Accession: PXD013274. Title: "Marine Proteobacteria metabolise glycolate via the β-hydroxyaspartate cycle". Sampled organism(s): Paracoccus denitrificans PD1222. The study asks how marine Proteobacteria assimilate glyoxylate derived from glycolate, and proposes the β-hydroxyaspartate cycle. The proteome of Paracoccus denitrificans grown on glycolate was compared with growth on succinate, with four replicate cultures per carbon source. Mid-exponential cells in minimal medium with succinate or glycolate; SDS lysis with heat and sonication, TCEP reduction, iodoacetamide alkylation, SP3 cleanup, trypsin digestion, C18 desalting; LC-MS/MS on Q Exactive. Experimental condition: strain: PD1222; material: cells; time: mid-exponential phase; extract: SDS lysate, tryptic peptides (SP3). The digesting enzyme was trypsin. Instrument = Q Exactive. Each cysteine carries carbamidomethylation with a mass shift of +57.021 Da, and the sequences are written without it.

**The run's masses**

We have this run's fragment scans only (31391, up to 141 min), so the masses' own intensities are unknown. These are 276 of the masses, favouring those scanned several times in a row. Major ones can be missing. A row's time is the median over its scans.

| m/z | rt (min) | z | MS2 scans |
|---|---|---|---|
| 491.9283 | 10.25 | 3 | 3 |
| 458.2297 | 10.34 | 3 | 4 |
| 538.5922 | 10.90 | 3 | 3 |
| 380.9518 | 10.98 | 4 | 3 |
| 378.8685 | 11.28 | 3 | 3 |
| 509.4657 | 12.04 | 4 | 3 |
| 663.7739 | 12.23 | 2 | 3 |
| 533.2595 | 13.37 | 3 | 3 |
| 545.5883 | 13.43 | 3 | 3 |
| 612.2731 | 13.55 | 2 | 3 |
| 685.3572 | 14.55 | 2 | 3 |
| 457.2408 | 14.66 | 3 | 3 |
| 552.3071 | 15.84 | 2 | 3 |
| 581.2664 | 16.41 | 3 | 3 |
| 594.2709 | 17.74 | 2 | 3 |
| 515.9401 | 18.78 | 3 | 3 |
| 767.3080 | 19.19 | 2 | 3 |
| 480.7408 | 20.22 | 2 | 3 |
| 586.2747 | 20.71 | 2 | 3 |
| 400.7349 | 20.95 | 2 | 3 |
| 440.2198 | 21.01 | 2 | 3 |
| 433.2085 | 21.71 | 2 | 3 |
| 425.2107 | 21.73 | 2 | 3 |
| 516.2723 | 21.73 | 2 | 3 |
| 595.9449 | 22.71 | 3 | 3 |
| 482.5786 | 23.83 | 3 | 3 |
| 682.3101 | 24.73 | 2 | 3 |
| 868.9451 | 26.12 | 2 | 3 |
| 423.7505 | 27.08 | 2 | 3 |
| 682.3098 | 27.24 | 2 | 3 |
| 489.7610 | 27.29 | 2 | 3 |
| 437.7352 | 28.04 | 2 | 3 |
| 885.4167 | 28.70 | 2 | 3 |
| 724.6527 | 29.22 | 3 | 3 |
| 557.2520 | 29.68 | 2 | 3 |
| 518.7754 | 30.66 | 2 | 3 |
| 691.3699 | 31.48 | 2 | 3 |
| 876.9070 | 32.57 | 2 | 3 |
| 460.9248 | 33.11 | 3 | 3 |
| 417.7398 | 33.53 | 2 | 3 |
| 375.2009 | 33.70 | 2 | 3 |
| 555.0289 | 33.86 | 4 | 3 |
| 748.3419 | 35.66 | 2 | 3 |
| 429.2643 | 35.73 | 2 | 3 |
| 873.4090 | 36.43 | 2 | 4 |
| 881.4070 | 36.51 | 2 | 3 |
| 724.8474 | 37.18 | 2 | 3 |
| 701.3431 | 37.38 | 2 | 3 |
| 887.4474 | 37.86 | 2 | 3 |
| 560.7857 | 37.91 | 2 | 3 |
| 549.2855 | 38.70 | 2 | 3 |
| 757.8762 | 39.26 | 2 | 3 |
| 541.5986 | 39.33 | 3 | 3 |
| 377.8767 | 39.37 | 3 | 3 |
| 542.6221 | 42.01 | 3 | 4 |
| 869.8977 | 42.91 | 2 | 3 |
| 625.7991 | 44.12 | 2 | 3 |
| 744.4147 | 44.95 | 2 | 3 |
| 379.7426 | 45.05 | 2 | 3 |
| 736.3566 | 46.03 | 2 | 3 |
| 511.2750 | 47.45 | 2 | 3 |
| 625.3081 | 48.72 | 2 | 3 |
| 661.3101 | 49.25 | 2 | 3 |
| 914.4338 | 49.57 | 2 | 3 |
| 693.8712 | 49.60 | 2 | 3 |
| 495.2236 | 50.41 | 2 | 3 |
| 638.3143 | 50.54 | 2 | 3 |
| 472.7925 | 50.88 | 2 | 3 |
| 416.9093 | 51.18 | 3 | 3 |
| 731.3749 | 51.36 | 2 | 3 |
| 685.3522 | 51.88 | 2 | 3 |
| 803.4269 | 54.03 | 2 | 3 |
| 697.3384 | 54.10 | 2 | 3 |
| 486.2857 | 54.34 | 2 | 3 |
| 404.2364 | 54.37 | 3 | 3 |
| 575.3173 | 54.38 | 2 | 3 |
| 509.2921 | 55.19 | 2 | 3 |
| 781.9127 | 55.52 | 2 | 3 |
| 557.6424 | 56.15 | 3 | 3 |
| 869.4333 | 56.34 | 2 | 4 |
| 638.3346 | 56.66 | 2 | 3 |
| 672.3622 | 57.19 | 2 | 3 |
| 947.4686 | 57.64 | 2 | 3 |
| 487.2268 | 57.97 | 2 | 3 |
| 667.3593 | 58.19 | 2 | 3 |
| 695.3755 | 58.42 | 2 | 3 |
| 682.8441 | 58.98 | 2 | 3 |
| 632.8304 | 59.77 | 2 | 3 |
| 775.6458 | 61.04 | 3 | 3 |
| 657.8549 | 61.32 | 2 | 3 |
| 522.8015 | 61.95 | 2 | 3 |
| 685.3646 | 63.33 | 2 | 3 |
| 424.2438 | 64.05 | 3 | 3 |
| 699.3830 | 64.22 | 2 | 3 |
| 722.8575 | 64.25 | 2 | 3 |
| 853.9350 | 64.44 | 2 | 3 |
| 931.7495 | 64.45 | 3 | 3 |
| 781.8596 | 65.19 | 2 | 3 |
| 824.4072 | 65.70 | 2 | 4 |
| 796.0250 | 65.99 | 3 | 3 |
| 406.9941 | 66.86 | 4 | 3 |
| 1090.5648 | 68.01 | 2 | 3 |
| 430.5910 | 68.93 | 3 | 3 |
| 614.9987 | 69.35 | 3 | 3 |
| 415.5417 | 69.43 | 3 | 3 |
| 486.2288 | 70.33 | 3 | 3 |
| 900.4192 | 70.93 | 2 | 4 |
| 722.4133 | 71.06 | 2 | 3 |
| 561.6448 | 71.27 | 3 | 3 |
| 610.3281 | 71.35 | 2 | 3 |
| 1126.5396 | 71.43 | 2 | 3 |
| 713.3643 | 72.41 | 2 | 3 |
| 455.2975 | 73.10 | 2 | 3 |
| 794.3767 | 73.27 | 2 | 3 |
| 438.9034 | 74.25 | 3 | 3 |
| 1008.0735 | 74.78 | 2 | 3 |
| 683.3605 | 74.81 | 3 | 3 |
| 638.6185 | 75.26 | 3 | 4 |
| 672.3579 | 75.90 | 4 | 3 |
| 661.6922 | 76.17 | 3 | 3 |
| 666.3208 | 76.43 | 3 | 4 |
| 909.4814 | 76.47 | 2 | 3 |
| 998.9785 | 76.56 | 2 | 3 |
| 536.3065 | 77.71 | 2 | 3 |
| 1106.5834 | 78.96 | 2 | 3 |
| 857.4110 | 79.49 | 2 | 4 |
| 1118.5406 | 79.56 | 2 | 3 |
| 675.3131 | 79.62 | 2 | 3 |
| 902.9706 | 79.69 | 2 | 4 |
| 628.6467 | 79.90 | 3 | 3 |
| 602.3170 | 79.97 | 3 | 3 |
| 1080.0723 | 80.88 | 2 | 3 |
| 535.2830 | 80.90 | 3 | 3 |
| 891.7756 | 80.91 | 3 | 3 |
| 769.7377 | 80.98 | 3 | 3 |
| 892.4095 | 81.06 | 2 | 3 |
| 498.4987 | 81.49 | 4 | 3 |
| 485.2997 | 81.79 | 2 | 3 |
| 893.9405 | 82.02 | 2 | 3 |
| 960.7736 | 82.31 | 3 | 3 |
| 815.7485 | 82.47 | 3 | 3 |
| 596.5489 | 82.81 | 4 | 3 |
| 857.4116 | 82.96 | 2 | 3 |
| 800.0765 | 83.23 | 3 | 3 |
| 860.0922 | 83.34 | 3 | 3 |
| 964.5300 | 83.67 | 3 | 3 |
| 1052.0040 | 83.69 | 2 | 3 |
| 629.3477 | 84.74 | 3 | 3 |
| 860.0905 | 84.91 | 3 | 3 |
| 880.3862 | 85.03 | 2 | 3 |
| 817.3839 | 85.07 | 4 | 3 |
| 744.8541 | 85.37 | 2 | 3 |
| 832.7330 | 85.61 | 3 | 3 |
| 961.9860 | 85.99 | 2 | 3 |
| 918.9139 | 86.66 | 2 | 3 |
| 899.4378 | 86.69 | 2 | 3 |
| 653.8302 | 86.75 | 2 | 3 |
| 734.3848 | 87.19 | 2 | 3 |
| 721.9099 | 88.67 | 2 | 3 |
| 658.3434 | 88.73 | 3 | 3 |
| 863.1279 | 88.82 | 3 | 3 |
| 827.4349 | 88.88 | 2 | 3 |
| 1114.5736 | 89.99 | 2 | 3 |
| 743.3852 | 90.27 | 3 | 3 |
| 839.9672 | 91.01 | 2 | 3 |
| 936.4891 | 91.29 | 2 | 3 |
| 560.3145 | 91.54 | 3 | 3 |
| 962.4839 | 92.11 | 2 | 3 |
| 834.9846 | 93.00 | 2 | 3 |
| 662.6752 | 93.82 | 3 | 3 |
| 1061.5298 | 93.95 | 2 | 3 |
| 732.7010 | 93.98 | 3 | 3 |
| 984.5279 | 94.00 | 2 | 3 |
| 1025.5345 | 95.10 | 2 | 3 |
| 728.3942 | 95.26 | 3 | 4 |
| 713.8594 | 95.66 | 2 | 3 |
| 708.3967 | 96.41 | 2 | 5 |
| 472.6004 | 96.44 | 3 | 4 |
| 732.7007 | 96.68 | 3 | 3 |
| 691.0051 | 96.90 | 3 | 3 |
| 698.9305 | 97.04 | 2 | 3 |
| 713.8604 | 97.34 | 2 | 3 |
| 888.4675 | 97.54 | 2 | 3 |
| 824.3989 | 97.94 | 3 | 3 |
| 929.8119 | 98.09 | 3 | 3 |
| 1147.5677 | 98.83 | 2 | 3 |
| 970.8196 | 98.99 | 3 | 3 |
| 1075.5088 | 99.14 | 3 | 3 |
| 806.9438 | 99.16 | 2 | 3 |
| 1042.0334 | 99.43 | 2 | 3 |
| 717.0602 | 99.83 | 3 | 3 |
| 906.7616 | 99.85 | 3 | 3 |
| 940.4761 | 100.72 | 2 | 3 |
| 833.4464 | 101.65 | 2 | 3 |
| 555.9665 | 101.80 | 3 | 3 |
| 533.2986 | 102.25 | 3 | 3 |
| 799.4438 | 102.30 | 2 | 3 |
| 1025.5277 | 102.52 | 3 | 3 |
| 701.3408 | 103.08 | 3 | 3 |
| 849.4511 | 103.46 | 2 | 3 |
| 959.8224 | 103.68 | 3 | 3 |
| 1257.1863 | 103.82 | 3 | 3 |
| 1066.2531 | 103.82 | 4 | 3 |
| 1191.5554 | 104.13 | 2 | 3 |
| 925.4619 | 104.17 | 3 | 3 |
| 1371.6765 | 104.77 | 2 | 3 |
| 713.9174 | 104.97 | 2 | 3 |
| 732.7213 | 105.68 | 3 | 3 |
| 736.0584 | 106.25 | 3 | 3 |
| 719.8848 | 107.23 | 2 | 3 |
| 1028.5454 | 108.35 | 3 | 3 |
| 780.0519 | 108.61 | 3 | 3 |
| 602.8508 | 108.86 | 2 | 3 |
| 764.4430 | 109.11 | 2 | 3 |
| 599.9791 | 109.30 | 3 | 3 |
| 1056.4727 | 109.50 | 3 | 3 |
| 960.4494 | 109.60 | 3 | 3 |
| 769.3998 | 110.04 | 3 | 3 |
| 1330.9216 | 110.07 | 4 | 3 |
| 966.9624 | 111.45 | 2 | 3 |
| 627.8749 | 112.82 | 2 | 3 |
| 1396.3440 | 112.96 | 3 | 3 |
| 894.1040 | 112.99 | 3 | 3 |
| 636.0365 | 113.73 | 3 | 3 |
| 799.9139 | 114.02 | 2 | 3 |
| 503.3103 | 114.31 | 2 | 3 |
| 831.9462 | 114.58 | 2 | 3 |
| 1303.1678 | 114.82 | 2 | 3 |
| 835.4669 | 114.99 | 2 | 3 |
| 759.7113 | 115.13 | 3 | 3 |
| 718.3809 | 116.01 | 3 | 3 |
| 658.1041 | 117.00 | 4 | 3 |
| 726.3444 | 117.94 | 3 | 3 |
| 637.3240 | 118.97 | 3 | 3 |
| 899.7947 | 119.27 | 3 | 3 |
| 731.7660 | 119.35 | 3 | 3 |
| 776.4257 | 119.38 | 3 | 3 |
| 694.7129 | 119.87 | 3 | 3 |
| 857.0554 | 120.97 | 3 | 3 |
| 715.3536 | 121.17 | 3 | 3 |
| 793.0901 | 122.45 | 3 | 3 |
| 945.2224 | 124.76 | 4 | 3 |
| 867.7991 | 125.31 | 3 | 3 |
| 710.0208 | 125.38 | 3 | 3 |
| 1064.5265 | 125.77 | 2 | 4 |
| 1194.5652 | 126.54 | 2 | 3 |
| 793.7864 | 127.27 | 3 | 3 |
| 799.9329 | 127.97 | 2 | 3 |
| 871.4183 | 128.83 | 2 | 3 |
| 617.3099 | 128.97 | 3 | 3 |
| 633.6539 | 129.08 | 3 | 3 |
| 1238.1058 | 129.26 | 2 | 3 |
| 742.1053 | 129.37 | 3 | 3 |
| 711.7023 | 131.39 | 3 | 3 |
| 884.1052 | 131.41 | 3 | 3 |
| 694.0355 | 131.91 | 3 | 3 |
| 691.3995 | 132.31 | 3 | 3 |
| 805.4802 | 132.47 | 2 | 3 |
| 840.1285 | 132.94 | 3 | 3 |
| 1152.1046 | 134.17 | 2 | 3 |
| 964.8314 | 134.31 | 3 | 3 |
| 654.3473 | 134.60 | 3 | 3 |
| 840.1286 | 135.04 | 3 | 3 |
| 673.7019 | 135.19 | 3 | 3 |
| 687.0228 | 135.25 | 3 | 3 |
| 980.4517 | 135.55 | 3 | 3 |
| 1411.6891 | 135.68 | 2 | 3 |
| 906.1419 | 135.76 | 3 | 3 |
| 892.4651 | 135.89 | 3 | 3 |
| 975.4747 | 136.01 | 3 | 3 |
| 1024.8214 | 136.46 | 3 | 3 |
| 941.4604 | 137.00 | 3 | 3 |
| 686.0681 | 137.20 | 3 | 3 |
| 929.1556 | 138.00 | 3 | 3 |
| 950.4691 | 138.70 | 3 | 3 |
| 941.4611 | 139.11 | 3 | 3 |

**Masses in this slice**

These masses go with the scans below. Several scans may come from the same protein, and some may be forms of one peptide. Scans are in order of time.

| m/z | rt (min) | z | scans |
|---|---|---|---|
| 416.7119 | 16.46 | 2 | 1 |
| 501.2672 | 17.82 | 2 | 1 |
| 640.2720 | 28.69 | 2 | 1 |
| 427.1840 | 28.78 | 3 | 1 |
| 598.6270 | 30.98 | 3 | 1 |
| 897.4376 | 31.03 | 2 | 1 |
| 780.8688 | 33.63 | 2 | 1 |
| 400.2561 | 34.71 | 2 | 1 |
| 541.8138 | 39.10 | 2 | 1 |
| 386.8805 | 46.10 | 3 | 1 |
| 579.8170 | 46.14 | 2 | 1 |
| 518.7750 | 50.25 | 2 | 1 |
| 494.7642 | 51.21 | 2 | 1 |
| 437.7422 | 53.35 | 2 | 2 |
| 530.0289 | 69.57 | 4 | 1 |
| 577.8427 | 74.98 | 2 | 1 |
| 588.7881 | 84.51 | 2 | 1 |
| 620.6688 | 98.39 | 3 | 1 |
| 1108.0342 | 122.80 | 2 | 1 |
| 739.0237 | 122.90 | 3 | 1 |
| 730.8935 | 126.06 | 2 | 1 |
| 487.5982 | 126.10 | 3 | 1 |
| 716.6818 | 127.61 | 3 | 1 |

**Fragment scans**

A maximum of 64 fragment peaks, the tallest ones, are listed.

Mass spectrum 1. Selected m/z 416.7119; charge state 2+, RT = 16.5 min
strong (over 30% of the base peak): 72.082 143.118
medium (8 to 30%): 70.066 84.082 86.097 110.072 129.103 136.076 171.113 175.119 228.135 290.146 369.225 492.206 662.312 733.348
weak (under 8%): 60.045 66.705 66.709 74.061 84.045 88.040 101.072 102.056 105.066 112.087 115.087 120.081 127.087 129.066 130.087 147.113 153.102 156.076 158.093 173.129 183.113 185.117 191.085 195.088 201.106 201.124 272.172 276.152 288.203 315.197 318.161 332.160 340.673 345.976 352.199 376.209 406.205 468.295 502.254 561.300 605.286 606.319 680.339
Assignment: VAGLSDDR
Reliability: 99%
Competing matches: none in contention
Source protein: Alanine--tRNA ligase (alaS, A1AZL6)
Annotated peaks: 60.045 -> immonium S, 72.082 -> immonium V, 86.097 -> immonium L/I, 88.040 -> immonium D, 101.072 -> internal AG-CO, 112.087 -> immonium R-NH3, 129.066 -> internal AG, 143.118 -> a2, 153.102 -> b2-H2O, 158.093 -> y1-NH3, 171.113 -> b2, 173.129 -> internal LS-CO, 175.119 -> y1, 183.113 -> internal LS-H2O, 201.124 -> internal LS, 228.135 -> b3, 290.146 -> y2, 492.206 -> y4, 605.286 -> y5, 662.312 -> y6, 733.348 -> y7

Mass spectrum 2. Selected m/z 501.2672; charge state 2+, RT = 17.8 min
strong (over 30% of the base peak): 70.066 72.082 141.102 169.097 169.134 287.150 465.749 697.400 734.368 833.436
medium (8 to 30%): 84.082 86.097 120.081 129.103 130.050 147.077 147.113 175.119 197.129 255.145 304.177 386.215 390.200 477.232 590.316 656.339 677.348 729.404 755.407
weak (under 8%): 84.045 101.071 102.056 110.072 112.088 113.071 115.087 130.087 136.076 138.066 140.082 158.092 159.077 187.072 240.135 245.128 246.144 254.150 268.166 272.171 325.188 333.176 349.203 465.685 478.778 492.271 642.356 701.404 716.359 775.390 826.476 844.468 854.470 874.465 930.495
Assignment: APVGSLSGGEK
Reliability: 99%
Competing matches: none in contention
Source protein: ABC transporter related protein (Pden_3652, A1B875)
Annotated peaks: 70.066 -> immonium P, 72.082 -> immonium V, 84.045 -> immonium E-H2O, 84.082 -> immonium K-NH3, 86.097 -> immonium L/I, 102.056 -> immonium E, 129.103 -> y1-H2O, 130.087 -> y1-NH3, 141.102 -> a2, 147.113 -> y1, 159.077 -> internal GE-CO, 169.097 -> b2, 169.134 -> internal PV-CO, 187.072 -> internal GE, 197.129 -> internal PV, 254.150 -> internal PVG, 268.166 -> b3, 287.150 -> y6-NH3²⁺, 325.188 -> b4, 333.176 -> y3, 390.200 -> y4, 465.749 -> y10²⁺, 477.232 -> y5, 590.316 -> y6, 677.348 -> y7, 716.359 -> y8-H2O, 734.368 -> y8, 833.436 -> y9, 930.495 -> y10

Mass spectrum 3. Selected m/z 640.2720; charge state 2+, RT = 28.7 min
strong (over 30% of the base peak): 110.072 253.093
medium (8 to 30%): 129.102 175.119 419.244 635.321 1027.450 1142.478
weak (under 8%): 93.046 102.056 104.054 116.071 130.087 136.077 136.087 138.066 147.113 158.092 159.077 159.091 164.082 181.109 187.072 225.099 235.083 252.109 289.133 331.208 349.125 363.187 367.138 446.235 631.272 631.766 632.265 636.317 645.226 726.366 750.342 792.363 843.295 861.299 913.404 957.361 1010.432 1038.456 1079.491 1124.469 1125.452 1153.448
Assignment: HDNYDTDLMR
Reliability: 99%
Competing matches: none in contention
Source protein: Alanine--tRNA ligase (alaS, A1AZL6)
Annotated peaks: 104.054 -> immonium M, 110.072 -> immonium H, 136.077 -> immonium Y, 158.092 -> y1-NH3, 175.119 -> y1, 225.099 -> a2, 235.083 -> b2-H2O, 253.093 -> b2, 289.133 -> y2-NH3, 349.125 -> b3-H2O, 367.138 -> b3, 419.244 -> y3, 631.272 -> p-H2O²⁺, 631.766 -> p-NH3²⁺, 632.265 -> p-NH3²⁺ isotope, 635.321 -> y5, 645.226 -> b5, 750.342 -> y6, 843.295 -> b7-H2O, 861.299 -> b7, 913.404 -> y7, 957.361 -> b8-NH3, 1010.432 -> y8-NH3, 1027.450 -> y8, 1124.469 -> y9-H2O, 1125.452 -> y9-NH3, 1142.478 -> y9

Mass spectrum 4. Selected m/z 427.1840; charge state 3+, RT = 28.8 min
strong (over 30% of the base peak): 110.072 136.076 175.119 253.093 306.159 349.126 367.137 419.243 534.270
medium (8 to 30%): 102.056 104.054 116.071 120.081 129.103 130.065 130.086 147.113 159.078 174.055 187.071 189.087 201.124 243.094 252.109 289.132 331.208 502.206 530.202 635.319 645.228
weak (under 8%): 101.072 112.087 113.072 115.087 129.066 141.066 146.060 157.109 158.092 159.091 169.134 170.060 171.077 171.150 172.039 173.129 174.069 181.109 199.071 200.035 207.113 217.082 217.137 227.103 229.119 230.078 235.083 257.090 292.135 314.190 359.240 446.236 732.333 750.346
The same neutral mass as scan 3, in a different charge state and at about the same time. The peaks in common include scan 3's b2, b3, b5, y1, y3, y5 and y6.
Assignment: HDNYDTDLMR
Reliability: 99%
Competing matches: none in contention
Source protein: Alanine--tRNA ligase (alaS, A1AZL6)
Annotated peaks: 104.054 -> immonium M, 110.072 -> immonium H, 112.087 -> immonium R-NH3, 136.076 -> immonium Y, 157.109 -> y1-H2O, 158.092 -> y1-NH3, 175.119 -> y1, 189.087 -> internal DT-CO, 199.071 -> internal DT-H2O, 201.124 -> internal DL-CO, 217.082 -> internal DT, 229.119 -> internal DL, 230.078 -> internal DN, 235.083 -> b2-H2O, 253.093 -> b2, 257.090 -> b4-NH3²⁺, 289.132 -> y2-NH3, 306.159 -> y2, 349.126 -> b3-H2O, 367.137 -> b3, 419.243 -> y3, 502.206 -> a4, 530.202 -> b4, 534.270 -> y4, 635.319 -> y5, 645.228 -> b5, 732.333 -> y6-H2O, 750.346 -> y6

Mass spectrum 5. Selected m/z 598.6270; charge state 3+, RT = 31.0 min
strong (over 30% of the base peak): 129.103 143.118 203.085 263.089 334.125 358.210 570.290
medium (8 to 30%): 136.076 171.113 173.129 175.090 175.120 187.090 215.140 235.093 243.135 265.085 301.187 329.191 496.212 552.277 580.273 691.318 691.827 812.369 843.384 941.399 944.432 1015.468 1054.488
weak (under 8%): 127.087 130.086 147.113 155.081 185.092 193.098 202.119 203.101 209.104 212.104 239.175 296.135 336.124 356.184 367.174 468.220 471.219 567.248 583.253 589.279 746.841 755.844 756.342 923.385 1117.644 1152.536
Assignment: GLIEASAHATSADPDGPGK
Reliability: 99%
Competing matches: none in contention
Source protein: Alanine--tRNA ligase (alaS, A1AZL6)
Annotated peaks: 127.087 -> internal GP-CO, 129.103 -> y1-H2O, 130.086 -> y1-NH3, 143.118 -> a2, 147.113 -> y1, 155.081 -> internal GP, 171.113 -> b2, 209.104 -> internal AH, 212.104 -> internal GPG, 215.140 -> internal IE-CO, 243.135 -> internal IE, 296.135 -> internal SAH, 301.187 -> y3, 358.210 -> y4, 367.174 -> internal ASAH, 552.277 -> y6-H2O, 570.290 -> y6, 691.318 -> y15²⁺, 746.841 -> y16-H2O²⁺, 755.844 -> y16²⁺, 756.342 -> y8, 812.369 -> y17²⁺, 843.384 -> y9, 944.432 -> y10, 1015.468 -> y11, 1152.536 -> y12

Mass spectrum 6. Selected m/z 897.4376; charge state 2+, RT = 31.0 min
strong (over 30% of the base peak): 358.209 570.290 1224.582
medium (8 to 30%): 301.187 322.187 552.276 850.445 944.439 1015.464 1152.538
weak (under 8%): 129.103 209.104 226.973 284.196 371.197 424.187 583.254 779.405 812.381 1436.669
Same neutral mass as scan 5, at another charge and at about the same time. Recurring here: that scan's y3, y4, y6, y10, y11, y12 and y17²⁺.
Assignment: GLIEASAHATSADPDGPGK
Reliability: 90%
Competing matches: none in contention
Source protein: Alanine--tRNA ligase (alaS, A1AZL6)
Annotated peaks: 129.103 -> y1-H2O, 209.104 -> internal AH, 284.196 -> b3, 301.187 -> y3, 358.209 -> y4, 552.276 -> y6-H2O, 570.290 -> y6, 779.405 -> b8, 812.381 -> y17²⁺, 850.445 -> b9, 944.439 -> y10, 1015.464 -> y11, 1152.538 -> y12, 1224.582 -> b13, 1436.669 -> b15

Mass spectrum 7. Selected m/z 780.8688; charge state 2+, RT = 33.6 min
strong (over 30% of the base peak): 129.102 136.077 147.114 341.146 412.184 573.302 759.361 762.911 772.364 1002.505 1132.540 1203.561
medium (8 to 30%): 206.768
Assignment: QGTAAMELDAGPQSGK
Reliability: 90%
Competing matches: none in contention
Source protein: ABC transporter related protein (Pden_3652, A1B875)
Annotated peaks: 129.102 -> y1-H2O, 147.114 -> y1, 341.146 -> b4-NH3, 412.184 -> b5-NH3, 573.302 -> y6, 759.361 -> y8, 772.364 -> p-NH3²⁺, 1132.540 -> y11, 1203.561 -> y12

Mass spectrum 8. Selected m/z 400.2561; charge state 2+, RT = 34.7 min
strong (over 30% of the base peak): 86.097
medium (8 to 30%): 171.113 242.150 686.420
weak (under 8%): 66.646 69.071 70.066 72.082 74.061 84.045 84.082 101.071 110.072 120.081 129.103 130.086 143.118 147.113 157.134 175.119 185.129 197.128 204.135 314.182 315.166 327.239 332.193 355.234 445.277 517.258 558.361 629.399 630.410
Assignment: IGALLQGK
Reliability: 99%
Competing matches: none in contention
Source protein: Alanine--tRNA ligase (alaS, A1AZL6)
Annotated peaks: 84.045 -> immonium Q-NH3, 84.082 -> immonium K-NH3, 86.097 -> immonium L/I, 101.071 -> immonium Q, 129.103 -> y1-H2O, 130.086 -> y1-NH3, 143.118 -> a2, 147.113 -> y1, 157.134 -> internal AL-CO, 171.113 -> b2, 185.129 -> internal AL, 204.135 -> y2, 242.150 -> b3, 314.182 -> y3-H2O, 315.166 -> y3-NH3, 327.239 -> a4, 332.193 -> y3, 355.234 -> b4, 445.277 -> y4, 558.361 -> y5, 629.399 -> y6, 686.420 -> y7

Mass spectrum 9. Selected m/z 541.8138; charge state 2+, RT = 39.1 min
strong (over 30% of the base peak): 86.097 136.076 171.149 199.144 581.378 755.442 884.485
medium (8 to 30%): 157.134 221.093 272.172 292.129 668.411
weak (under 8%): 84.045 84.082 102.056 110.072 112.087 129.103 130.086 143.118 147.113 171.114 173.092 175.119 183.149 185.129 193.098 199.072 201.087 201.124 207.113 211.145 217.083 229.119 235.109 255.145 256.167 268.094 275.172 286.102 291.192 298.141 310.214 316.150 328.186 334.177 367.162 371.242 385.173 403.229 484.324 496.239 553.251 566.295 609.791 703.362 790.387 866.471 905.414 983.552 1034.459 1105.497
Assignment: VVESSPLVPR
Reliability: 99%
Competing matches: none in contention
Source protein: Alanine--tRNA ligase (alaS, A1AZL6)
Annotated peaks: 84.045 -> immonium E-H2O, 86.097 -> immonium L/I, 102.056 -> immonium E, 112.087 -> immonium R-NH3, 171.149 -> a2, 175.119 -> y1, 183.149 -> internal PL-CO, 199.072 -> internal ES-H2O, 199.144 -> b2, 201.124 -> internal VE-CO, 211.145 -> internal PL, 217.083 -> internal ES, 229.119 -> internal VE, 255.145 -> y2-NH3, 272.172 -> y2, 291.192 -> y5²⁺, 298.141 -> internal VES-H2O, 310.214 -> internal PLV, 316.150 -> internal VES, 328.186 -> b3, 371.242 -> y3, 484.324 -> y4, 581.378 -> y5, 668.411 -> y6, 755.442 -> y7, 866.471 -> y8-H2O, 884.485 -> y8, 983.552 -> y9
Probable co-eluting peptide: IGYALAEDSHYGAGAK (3+, m/z 541.60): 147.113 -> y1, 171.114 -> b2, 275.172 -> y3, 334.177 -> b3, 403.229 -> y5, 566.295 -> y6, 790.387 -> y8, 905.414 -> y9, 1034.459 -> y10, 1105.497 -> y11

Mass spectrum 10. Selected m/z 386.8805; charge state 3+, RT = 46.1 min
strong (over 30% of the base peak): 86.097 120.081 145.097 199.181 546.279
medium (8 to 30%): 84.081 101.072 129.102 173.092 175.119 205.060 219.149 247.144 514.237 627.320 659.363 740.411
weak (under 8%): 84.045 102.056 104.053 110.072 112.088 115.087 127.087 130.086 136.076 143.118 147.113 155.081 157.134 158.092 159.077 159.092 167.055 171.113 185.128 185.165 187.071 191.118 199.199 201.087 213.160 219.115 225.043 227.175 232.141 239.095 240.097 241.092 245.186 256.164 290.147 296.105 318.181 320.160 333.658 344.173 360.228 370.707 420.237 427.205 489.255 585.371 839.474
Assignment: TAFVLISHDR
Reliability: 99%
Competing matches: none in contention
Source protein: ABC transporter related protein (Pden_3652, A1B875)
Annotated peaks: 86.097 -> immonium L/I, 110.072 -> immonium H, 112.088 -> immonium R-NH3, 120.081 -> immonium F, 145.097 -> a2, 155.081 -> b2-H2O, 158.092 -> y1-NH3, 173.092 -> b2, 175.119 -> y1, 185.165 -> internal VL-CO, 191.118 -> internal AF-CO, 199.181 -> internal LI-CO, 213.160 -> internal VL, 219.115 -> internal AF, 219.149 -> internal FV-CO, 227.175 -> internal LI, 247.144 -> internal FV, 290.147 -> y2, 318.181 -> internal AFV, 320.160 -> b3, 360.228 -> internal FVL, 370.707 -> y6²⁺, 420.237 -> y7²⁺, 427.205 -> y3, 514.237 -> y4, 627.320 -> y5, 740.411 -> y6, 839.474 -> y7

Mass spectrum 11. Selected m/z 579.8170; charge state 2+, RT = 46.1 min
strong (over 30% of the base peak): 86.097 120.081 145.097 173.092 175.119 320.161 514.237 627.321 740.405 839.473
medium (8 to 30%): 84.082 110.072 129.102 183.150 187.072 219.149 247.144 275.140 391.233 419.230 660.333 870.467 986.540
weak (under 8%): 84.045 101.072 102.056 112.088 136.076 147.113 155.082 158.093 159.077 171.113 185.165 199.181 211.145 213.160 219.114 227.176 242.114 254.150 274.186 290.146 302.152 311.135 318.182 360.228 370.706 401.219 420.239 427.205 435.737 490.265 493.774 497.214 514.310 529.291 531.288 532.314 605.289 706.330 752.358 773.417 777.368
Same neutral mass as scan 10, at another charge and at about the same time. The peaks in common include scan 10's y2, y3, y4, y5, y6, y6²⁺, y7 and y7²⁺.
Assignment: TAFVLISHDR
Reliability: 99%
Competing matches: none in contention
Source protein: ABC transporter related protein (Pden_3652, A1B875)
Annotated peaks: 86.097 -> immonium L/I, 110.072 -> immonium H, 112.088 -> immonium R-NH3, 120.081 -> immonium F, 145.097 -> a2, 155.082 -> b2-H2O, 158.093 -> y1-NH3, 173.092 -> b2, 175.119 -> y1, 185.165 -> internal VL-CO, 199.181 -> internal LI-CO, 213.160 -> internal VL, 219.114 -> internal AF, 219.149 -> internal FV-CO, 227.176 -> internal LI, 247.144 -> internal FV, 290.146 -> y2, 302.152 -> b3-H2O, 318.182 -> internal AFV, 320.161 -> b3, 360.228 -> internal FVL, 370.706 -> y6²⁺, 391.233 -> a4, 401.219 -> b4-H2O, 419.230 -> b4, 420.239 -> y7²⁺, 427.205 -> y3, 493.774 -> y8²⁺, 497.214 -> y4-NH3, 514.237 -> y4, 529.291 -> y9²⁺, 532.314 -> b5, 627.321 -> y5, 740.405 -> y6, 839.473 -> y7, 986.540 -> y8

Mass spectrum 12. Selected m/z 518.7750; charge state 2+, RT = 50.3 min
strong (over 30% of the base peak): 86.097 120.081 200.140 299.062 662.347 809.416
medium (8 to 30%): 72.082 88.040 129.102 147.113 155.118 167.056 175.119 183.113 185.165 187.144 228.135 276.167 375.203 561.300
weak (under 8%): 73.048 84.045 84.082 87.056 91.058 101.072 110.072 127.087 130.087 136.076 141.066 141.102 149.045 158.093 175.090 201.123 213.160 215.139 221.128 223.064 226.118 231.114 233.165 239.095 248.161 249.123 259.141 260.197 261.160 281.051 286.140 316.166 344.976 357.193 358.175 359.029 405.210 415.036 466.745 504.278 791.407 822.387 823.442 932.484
Assignment: NLFTGVETR
Reliability: 99%
Competing matches: none in contention
Source protein: Alanine--tRNA ligase (alaS, A1AZL6)
Annotated peaks: 72.082 -> immonium V, 84.045 -> immonium E-H2O, 86.097 -> immonium L/I, 87.056 -> a1, 120.081 -> immonium F, 158.093 -> y1-NH3, 175.119 -> y1, 200.140 -> a2, 221.128 -> internal FT-CO, 228.135 -> b2, 231.114 -> internal FT-H2O, 233.165 -> internal LF-CO, 249.123 -> internal FT, 259.141 -> y2-NH3, 261.160 -> internal LF, 276.167 -> y2, 286.140 -> internal GVE, 357.193 -> b3-H2O, 358.175 -> b3-NH3, 375.203 -> b3, 405.210 -> y3, 504.278 -> y4, 561.300 -> y5, 662.347 -> y6, 791.407 -> y7-H2O, 809.416 -> y7

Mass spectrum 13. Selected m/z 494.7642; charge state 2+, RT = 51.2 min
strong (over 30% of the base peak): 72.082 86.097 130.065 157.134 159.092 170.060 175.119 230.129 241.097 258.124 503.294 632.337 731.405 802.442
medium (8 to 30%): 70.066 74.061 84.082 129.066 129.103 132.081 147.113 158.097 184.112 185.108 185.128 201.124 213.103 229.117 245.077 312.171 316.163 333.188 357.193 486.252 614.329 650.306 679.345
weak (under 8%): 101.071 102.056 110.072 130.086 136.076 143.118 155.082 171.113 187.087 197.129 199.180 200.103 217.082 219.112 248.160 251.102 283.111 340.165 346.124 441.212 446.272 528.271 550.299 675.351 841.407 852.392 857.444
Assignment: WAVEGISAR
Reliability: 99%
Competing matches: none in contention
Source protein: ABC transporter related protein (Pden_3652, A1B875)
Annotated peaks: 72.082 -> immonium V, 86.097 -> immonium L/I, 102.056 -> immonium E, 143.118 -> internal AV-CO, 159.092 -> immonium W, 171.113 -> internal AV, 175.119 -> y1, 201.124 -> internal IS, 229.117 -> internal VE, 230.129 -> a2, 258.124 -> b2, 316.163 -> y3-NH3, 333.188 -> y3, 357.193 -> b3, 446.272 -> y4, 486.252 -> p-NH3²⁺, 503.294 -> y5, 614.329 -> y6-H2O, 632.337 -> y6, 731.405 -> y7, 802.442 -> y8

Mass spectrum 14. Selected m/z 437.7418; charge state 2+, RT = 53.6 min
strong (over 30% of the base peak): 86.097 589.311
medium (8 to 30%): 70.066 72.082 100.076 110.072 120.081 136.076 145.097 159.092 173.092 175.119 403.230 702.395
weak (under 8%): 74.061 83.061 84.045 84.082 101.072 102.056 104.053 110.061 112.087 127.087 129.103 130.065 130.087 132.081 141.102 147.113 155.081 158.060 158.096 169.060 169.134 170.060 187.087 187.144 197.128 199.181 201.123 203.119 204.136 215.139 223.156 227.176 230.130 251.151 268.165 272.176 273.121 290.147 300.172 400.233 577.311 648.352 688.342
Assignment: ATLWIDR
Reliability: 99%
Competing matches: none in contention
Source protein: ABC transporter related protein (Pden_3652, A1B875)
Annotated peaks: 74.061 -> immonium T, 86.097 -> immonium L/I, 112.087 -> immonium R-NH3, 145.097 -> a2, 155.081 -> b2-H2O, 159.092 -> immonium W, 173.092 -> b2, 175.119 -> y1, 187.144 -> internal TL-CO, 197.128 -> internal TL-H2O, 215.139 -> internal TL, 268.165 -> b3-H2O, 272.176 -> internal LW-CO, 273.121 -> y2-NH3, 290.147 -> y2, 300.172 -> internal LW, 403.230 -> y3, 589.311 -> y4, 702.395 -> y5

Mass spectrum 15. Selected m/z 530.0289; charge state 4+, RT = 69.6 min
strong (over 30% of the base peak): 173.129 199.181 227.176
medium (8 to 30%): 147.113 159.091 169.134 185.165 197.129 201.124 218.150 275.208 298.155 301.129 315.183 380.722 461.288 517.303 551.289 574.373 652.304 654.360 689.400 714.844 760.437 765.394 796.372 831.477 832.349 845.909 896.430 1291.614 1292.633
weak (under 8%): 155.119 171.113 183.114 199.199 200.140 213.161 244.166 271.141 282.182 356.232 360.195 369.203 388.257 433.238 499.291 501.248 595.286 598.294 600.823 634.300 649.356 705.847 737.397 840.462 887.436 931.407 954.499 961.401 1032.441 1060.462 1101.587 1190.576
Assignment: LLVTVYHTDDEAADIWKK
Reliability: 50%
Competing matches: LLVTVYHTDDEAADLWKK (50%)
I/L variants: identical fragment masses.
Source protein: Alanine--tRNA ligase (alaS, A1AZL6)
Annotated peaks (best match): 147.113 -> y1, 159.091 -> immonium W, 173.129 -> internal VT-CO, 183.114 -> internal VT-H2O, 185.165 -> internal LV-CO, 199.181 -> a2, 201.124 -> internal VT, 213.161 -> internal LV, 227.176 -> b2, 275.208 -> y2, 301.129 -> internal YH, 315.183 -> internal WK, 380.722 -> y6²⁺, 461.288 -> y3, 501.248 -> internal TVYH, 574.373 -> y4, 689.400 -> y5, 705.847 -> b13-H2O²⁺, 760.437 -> y6, 796.372 -> y13²⁺, 831.477 -> y7, 845.909 -> y14²⁺, 896.430 -> y15²⁺, 1190.576 -> y10, 1291.614 -> y11

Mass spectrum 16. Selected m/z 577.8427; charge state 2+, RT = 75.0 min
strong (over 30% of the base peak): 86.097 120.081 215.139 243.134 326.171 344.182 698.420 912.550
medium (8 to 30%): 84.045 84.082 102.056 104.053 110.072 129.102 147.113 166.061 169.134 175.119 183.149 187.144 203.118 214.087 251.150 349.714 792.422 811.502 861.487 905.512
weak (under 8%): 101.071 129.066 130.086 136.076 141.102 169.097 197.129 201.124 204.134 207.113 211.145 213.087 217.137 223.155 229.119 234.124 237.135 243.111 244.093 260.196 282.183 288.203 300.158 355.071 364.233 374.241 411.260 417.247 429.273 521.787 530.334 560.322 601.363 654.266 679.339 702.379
Assignment: LETLPAIIER
Reliability: 99%
Competing matches: none in contention
Source protein: ABC transporter related protein (Pden_3652, A1B875)
Annotated peaks: 84.045 -> immonium E-H2O, 86.097 -> immonium L/I, 102.056 -> immonium E, 141.102 -> internal PA-CO, 169.097 -> internal PA, 175.119 -> y1, 183.149 -> internal LP-CO, 211.145 -> internal LP, 215.139 -> a2, 243.134 -> b2, 282.183 -> internal LPA, 326.171 -> b3-H2O, 344.182 -> b3, 349.714 -> y6²⁺, 417.247 -> y3, 530.334 -> y4, 601.363 -> y5, 698.420 -> y6, 811.502 -> y7, 912.550 -> y8

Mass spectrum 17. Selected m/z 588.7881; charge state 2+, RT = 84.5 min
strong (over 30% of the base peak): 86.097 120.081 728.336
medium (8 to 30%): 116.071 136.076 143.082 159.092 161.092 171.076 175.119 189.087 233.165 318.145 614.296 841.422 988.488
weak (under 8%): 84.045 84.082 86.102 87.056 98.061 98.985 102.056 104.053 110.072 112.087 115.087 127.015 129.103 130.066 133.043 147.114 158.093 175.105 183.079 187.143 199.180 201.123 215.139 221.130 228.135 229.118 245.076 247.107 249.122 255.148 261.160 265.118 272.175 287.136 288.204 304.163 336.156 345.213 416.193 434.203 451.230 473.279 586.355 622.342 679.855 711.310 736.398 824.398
Assignment: STFLNYFER
Reliability: 99%
Competing matches: none in contention
Source protein: Alanine--tRNA ligase (alaS, A1AZL6)
Annotated peaks: 84.045 -> immonium E-H2O, 86.097 -> immonium L/I, 87.056 -> immonium N, 102.056 -> immonium E, 112.087 -> immonium R-NH3, 120.081 -> immonium F, 136.076 -> immonium Y, 158.093 -> y1-NH3, 161.092 -> a2, 171.076 -> b2-H2O, 175.119 -> y1, 189.087 -> b2, 221.130 -> internal TF-CO, 228.135 -> internal LN, 233.165 -> internal FL-CO, 249.122 -> internal TF, 261.160 -> internal FL, 287.136 -> y2-NH3, 304.163 -> y2, 318.145 -> b3-H2O, 336.156 -> b3, 434.203 -> y3-NH3, 451.230 -> y3, 614.296 -> y4, 711.310 -> y5-NH3, 728.336 -> y5, 824.398 -> y6-NH3, 841.422 -> y6, 988.488 -> y7

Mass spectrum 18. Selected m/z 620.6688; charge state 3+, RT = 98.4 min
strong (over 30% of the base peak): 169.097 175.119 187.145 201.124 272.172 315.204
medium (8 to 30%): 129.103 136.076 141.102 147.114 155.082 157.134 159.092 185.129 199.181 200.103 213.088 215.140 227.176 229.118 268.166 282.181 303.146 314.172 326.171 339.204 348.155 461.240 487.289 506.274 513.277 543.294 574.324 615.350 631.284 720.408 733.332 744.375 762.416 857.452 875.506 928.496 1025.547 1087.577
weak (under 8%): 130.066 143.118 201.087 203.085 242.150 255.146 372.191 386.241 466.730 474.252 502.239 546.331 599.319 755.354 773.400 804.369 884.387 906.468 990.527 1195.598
Assignment: LAEFLAQPDLFQTAPAK
Reliability: 99%
Competing matches: none in contention
Source protein: ABC transporter related protein (Pden_3652, A1B875)
Annotated peaks: 129.103 -> y1-H2O, 147.114 -> y1, 157.134 -> a2, 185.129 -> b2, 201.124 -> y2-NH3, 314.172 -> b3, 315.204 -> y3, 326.171 -> internal PDL, 348.155 -> internal AEF, 386.241 -> y4, 461.240 -> b4, 487.289 -> y5, 546.331 -> a5, 574.324 -> b5, 599.319 -> y11-H2O²⁺, 615.350 -> y6, 762.416 -> y7, 875.506 -> y8, 990.527 -> y9, 1087.577 -> y10

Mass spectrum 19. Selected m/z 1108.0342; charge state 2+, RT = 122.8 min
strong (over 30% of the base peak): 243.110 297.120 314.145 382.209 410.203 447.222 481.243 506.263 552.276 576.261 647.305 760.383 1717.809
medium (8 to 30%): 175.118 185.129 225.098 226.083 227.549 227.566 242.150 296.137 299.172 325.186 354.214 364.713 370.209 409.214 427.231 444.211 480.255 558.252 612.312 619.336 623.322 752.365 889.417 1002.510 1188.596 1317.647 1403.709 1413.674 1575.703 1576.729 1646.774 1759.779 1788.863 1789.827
Assignment: QNALAAAEEEWLELAEKDQG
Reliability: 99%
Competing matches: none in contention
Source protein: ABC transporter related protein (Pden_3652, A1B875)
Annotated peaks: 185.129 -> internal AL, 225.098 -> b2-H2O, 226.083 -> b2-NH3, 243.110 -> b2, 296.137 -> b3-H2O, 297.120 -> b3-NH3, 299.172 -> internal NAL, 314.145 -> b3, 370.209 -> internal NALA, 409.214 -> b4-H2O, 410.203 -> b4-NH3, 427.231 -> b4, 444.211 -> internal AEKD, 447.222 -> y4, 480.255 -> b5-H2O, 481.243 -> b5-NH3, 552.276 -> b6-NH3, 558.252 -> y5-H2O, 576.261 -> y5, 623.322 -> b7-NH3, 647.305 -> y6, 752.365 -> b8-NH3, 760.383 -> y7, 889.417 -> y8, 1002.510 -> y9, 1188.596 -> y10, 1317.647 -> y11, 1575.703 -> y13, 1646.774 -> y14, 1717.809 -> y15, 1788.863 -> y16

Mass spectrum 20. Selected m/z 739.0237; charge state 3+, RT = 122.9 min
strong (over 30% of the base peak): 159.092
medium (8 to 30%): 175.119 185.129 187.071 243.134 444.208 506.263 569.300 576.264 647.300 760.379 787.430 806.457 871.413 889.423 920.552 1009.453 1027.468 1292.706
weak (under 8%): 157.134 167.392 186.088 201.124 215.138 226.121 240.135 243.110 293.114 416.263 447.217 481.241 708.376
The same neutral mass as scan 19, in a different charge state and at about the same time. The peaks in common include scan 19's b2, y4, y5, y6, y7 and y8.
Assignment: QNALAAAEEEWLELAEKDQG
Reliability: 90%
Competing matches: none in contention
Source protein: ABC transporter related protein (Pden_3652, A1B875)
Annotated peaks: 157.134 -> internal AL-CO, 159.092 -> immonium W, 185.129 -> internal AL, 186.088 -> y2-H2O, 187.071 -> y2-NH3, 215.138 -> internal LE-CO, 243.110 -> b2, 243.134 -> internal LE, 444.208 -> internal AEKD, 447.217 -> y4, 481.241 -> b5-NH3, 569.300 -> b6, 576.264 -> y5, 647.300 -> y6, 760.379 -> y7, 871.413 -> y8-H2O, 889.423 -> y8, 1009.453 -> b10-H2O, 1027.468 -> b10

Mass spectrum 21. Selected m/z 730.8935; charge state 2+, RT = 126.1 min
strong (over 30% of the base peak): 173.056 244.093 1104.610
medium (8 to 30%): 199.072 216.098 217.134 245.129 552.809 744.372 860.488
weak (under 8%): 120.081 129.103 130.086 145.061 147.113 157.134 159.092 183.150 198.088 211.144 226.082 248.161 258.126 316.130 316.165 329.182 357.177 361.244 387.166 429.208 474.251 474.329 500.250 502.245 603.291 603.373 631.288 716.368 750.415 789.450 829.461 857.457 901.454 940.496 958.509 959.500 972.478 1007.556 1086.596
Assignment: DGAIPFAWELLTK
Reliability: 99%
Competing matches: none in contention
Source protein: Alanine--tRNA ligase (alaS, A1AZL6)
Annotated peaks: 120.081 -> immonium F, 129.103 -> y1-H2O, 130.086 -> y1-NH3, 145.061 -> a2, 147.113 -> y1, 159.092 -> immonium W, 173.056 -> b2, 183.150 -> internal IP-CO, 211.144 -> internal IP, 216.098 -> a3, 217.134 -> internal PF-CO, 226.082 -> b3-H2O, 244.093 -> b3, 245.129 -> internal PF, 248.161 -> y2, 258.126 -> internal AW, 316.130 -> internal WE, 316.165 -> internal PFA, 329.182 -> a4, 357.177 -> b4, 361.244 -> y3, 387.166 -> internal AWE, 474.329 -> y4, 500.250 -> internal AWEL, 502.245 -> internal PFAW, 552.809 -> y9²⁺, 603.373 -> y5, 631.288 -> internal PFAWE, 744.372 -> internal PFAWEL, 789.450 -> y6, 860.488 -> y7, 1007.556 -> y8, 1086.596 -> y9-H2O, 1104.610 -> y9

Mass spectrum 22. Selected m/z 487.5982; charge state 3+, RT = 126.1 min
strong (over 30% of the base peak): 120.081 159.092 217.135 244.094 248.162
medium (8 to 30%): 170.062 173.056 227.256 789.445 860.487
The same neutral mass as scan 21, at another charge and at about the same time. The peaks in common include that scan's b2, b3, y2, y6 and y7.
Assignment: DGAIPFAWELLTK
Reliability: 90%
Competing matches: none in contention
Source protein: Alanine--tRNA ligase (alaS, A1AZL6)
Annotated peaks: 120.081 -> immonium F, 159.092 -> immonium W, 173.056 -> b2, 244.094 -> b3, 248.162 -> y2, 789.445 -> y6, 860.487 -> y7

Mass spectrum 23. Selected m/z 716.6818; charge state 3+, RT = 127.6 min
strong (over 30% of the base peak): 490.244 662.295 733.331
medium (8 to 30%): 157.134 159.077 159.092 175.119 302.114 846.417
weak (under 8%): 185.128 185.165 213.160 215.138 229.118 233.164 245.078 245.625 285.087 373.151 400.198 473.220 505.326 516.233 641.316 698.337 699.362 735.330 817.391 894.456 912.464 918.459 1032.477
Assignment: SAIDETVTLWDALAGDPSMR
Reliability: 90%
Competing matches: none in contention
Source protein: ABC transporter related protein (Pden_3652, A1B875)
Annotated peaks: 157.134 -> internal AI-CO, 159.077 -> b2, 159.092 -> immonium W, 175.119 -> y1, 185.128 -> internal AI, 215.138 -> internal TL, 229.118 -> internal ID, 245.078 -> internal DE, 245.625 -> y4²⁺, 302.114 -> internal WD, 373.151 -> internal WDA, 473.220 -> y4-NH3, 490.244 -> y4, 516.233 -> b5, 662.295 -> y6, 698.337 -> b7-H2O, 733.331 -> y7, 817.391 -> b8, 846.417 -> y8, 912.464 -> b9-H2O, 1032.477 -> y10

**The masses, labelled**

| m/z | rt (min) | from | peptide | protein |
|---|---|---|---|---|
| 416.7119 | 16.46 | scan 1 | VAGLSDDR | alaS |
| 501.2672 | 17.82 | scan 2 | APVGSLSGGEK | ABC transporter related protein (A1B875) |
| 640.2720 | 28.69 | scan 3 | HDNYDTDLMR | alaS |
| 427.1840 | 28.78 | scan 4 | HDNYDTDLMR | alaS |
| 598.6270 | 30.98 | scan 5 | GLIEASAHATSADPDGPGK | alaS |
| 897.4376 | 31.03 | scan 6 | GLIEASAHATSADPDGPGK | alaS |
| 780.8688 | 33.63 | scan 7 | QGTAAMELDAGPQSGK | ABC transporter related protein (A1B875) |
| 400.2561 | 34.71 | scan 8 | IGALLQGK | alaS |
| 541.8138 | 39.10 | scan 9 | VVESSPLVPR | alaS |
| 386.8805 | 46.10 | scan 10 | TAFVLISHDR | ABC transporter related protein (A1B875) |
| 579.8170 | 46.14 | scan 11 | TAFVLISHDR | ABC transporter related protein (A1B875) |
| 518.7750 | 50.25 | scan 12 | NLFTGVETR | alaS |
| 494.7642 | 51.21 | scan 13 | WAVEGISAR | ABC transporter related protein (A1B875) |
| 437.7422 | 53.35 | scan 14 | ATLWIDR | ABC transporter related protein (A1B875) |
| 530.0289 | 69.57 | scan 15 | LLVTVYHTDDEAADIWKK (I or L uncertain) | alaS |
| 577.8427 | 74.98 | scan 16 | LETLPAIIER | ABC transporter related protein (A1B875) |
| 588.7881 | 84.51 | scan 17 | STFLNYFER | alaS |
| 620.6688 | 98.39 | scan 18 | LAEFLAQPDLFQTAPAK | ABC transporter related protein (A1B875) |
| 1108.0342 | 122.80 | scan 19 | QNALAAAEEEWLELAEKDQG | ABC transporter related protein (A1B875) |
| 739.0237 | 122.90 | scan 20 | QNALAAAEEEWLELAEKDQG | ABC transporter related protein (A1B875) |
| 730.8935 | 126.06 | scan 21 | DGAIPFAWELLTK | alaS |
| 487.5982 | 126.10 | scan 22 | DGAIPFAWELLTK | alaS |
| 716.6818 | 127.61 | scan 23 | SAIDETVTLWDALAGDPSMR | ABC transporter related protein (A1B875) |

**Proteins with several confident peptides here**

- Scans 1, 3, 4, 5, 6, 8, 9, 12, 15, 17, 21 and 22: 9 peptides of Alanine--tRNA ligase (alaS, A1AZL6). These scans cover residues 9-17, 22-31, 48-56, 104-116, 125-150 and 234-270 of its 885 residues.
- Scans 2, 7, 10, 11, 13, 14, 16, 18, 19, 20 and 23: 9 peptides of ABC transporter related protein (Pden_3652, A1B875). These scans cover residues 167-176, 185-191, 232-240, 265-280, 355-374, 407-417, 540-549, 557-573 and 585-604 of its 604 residues.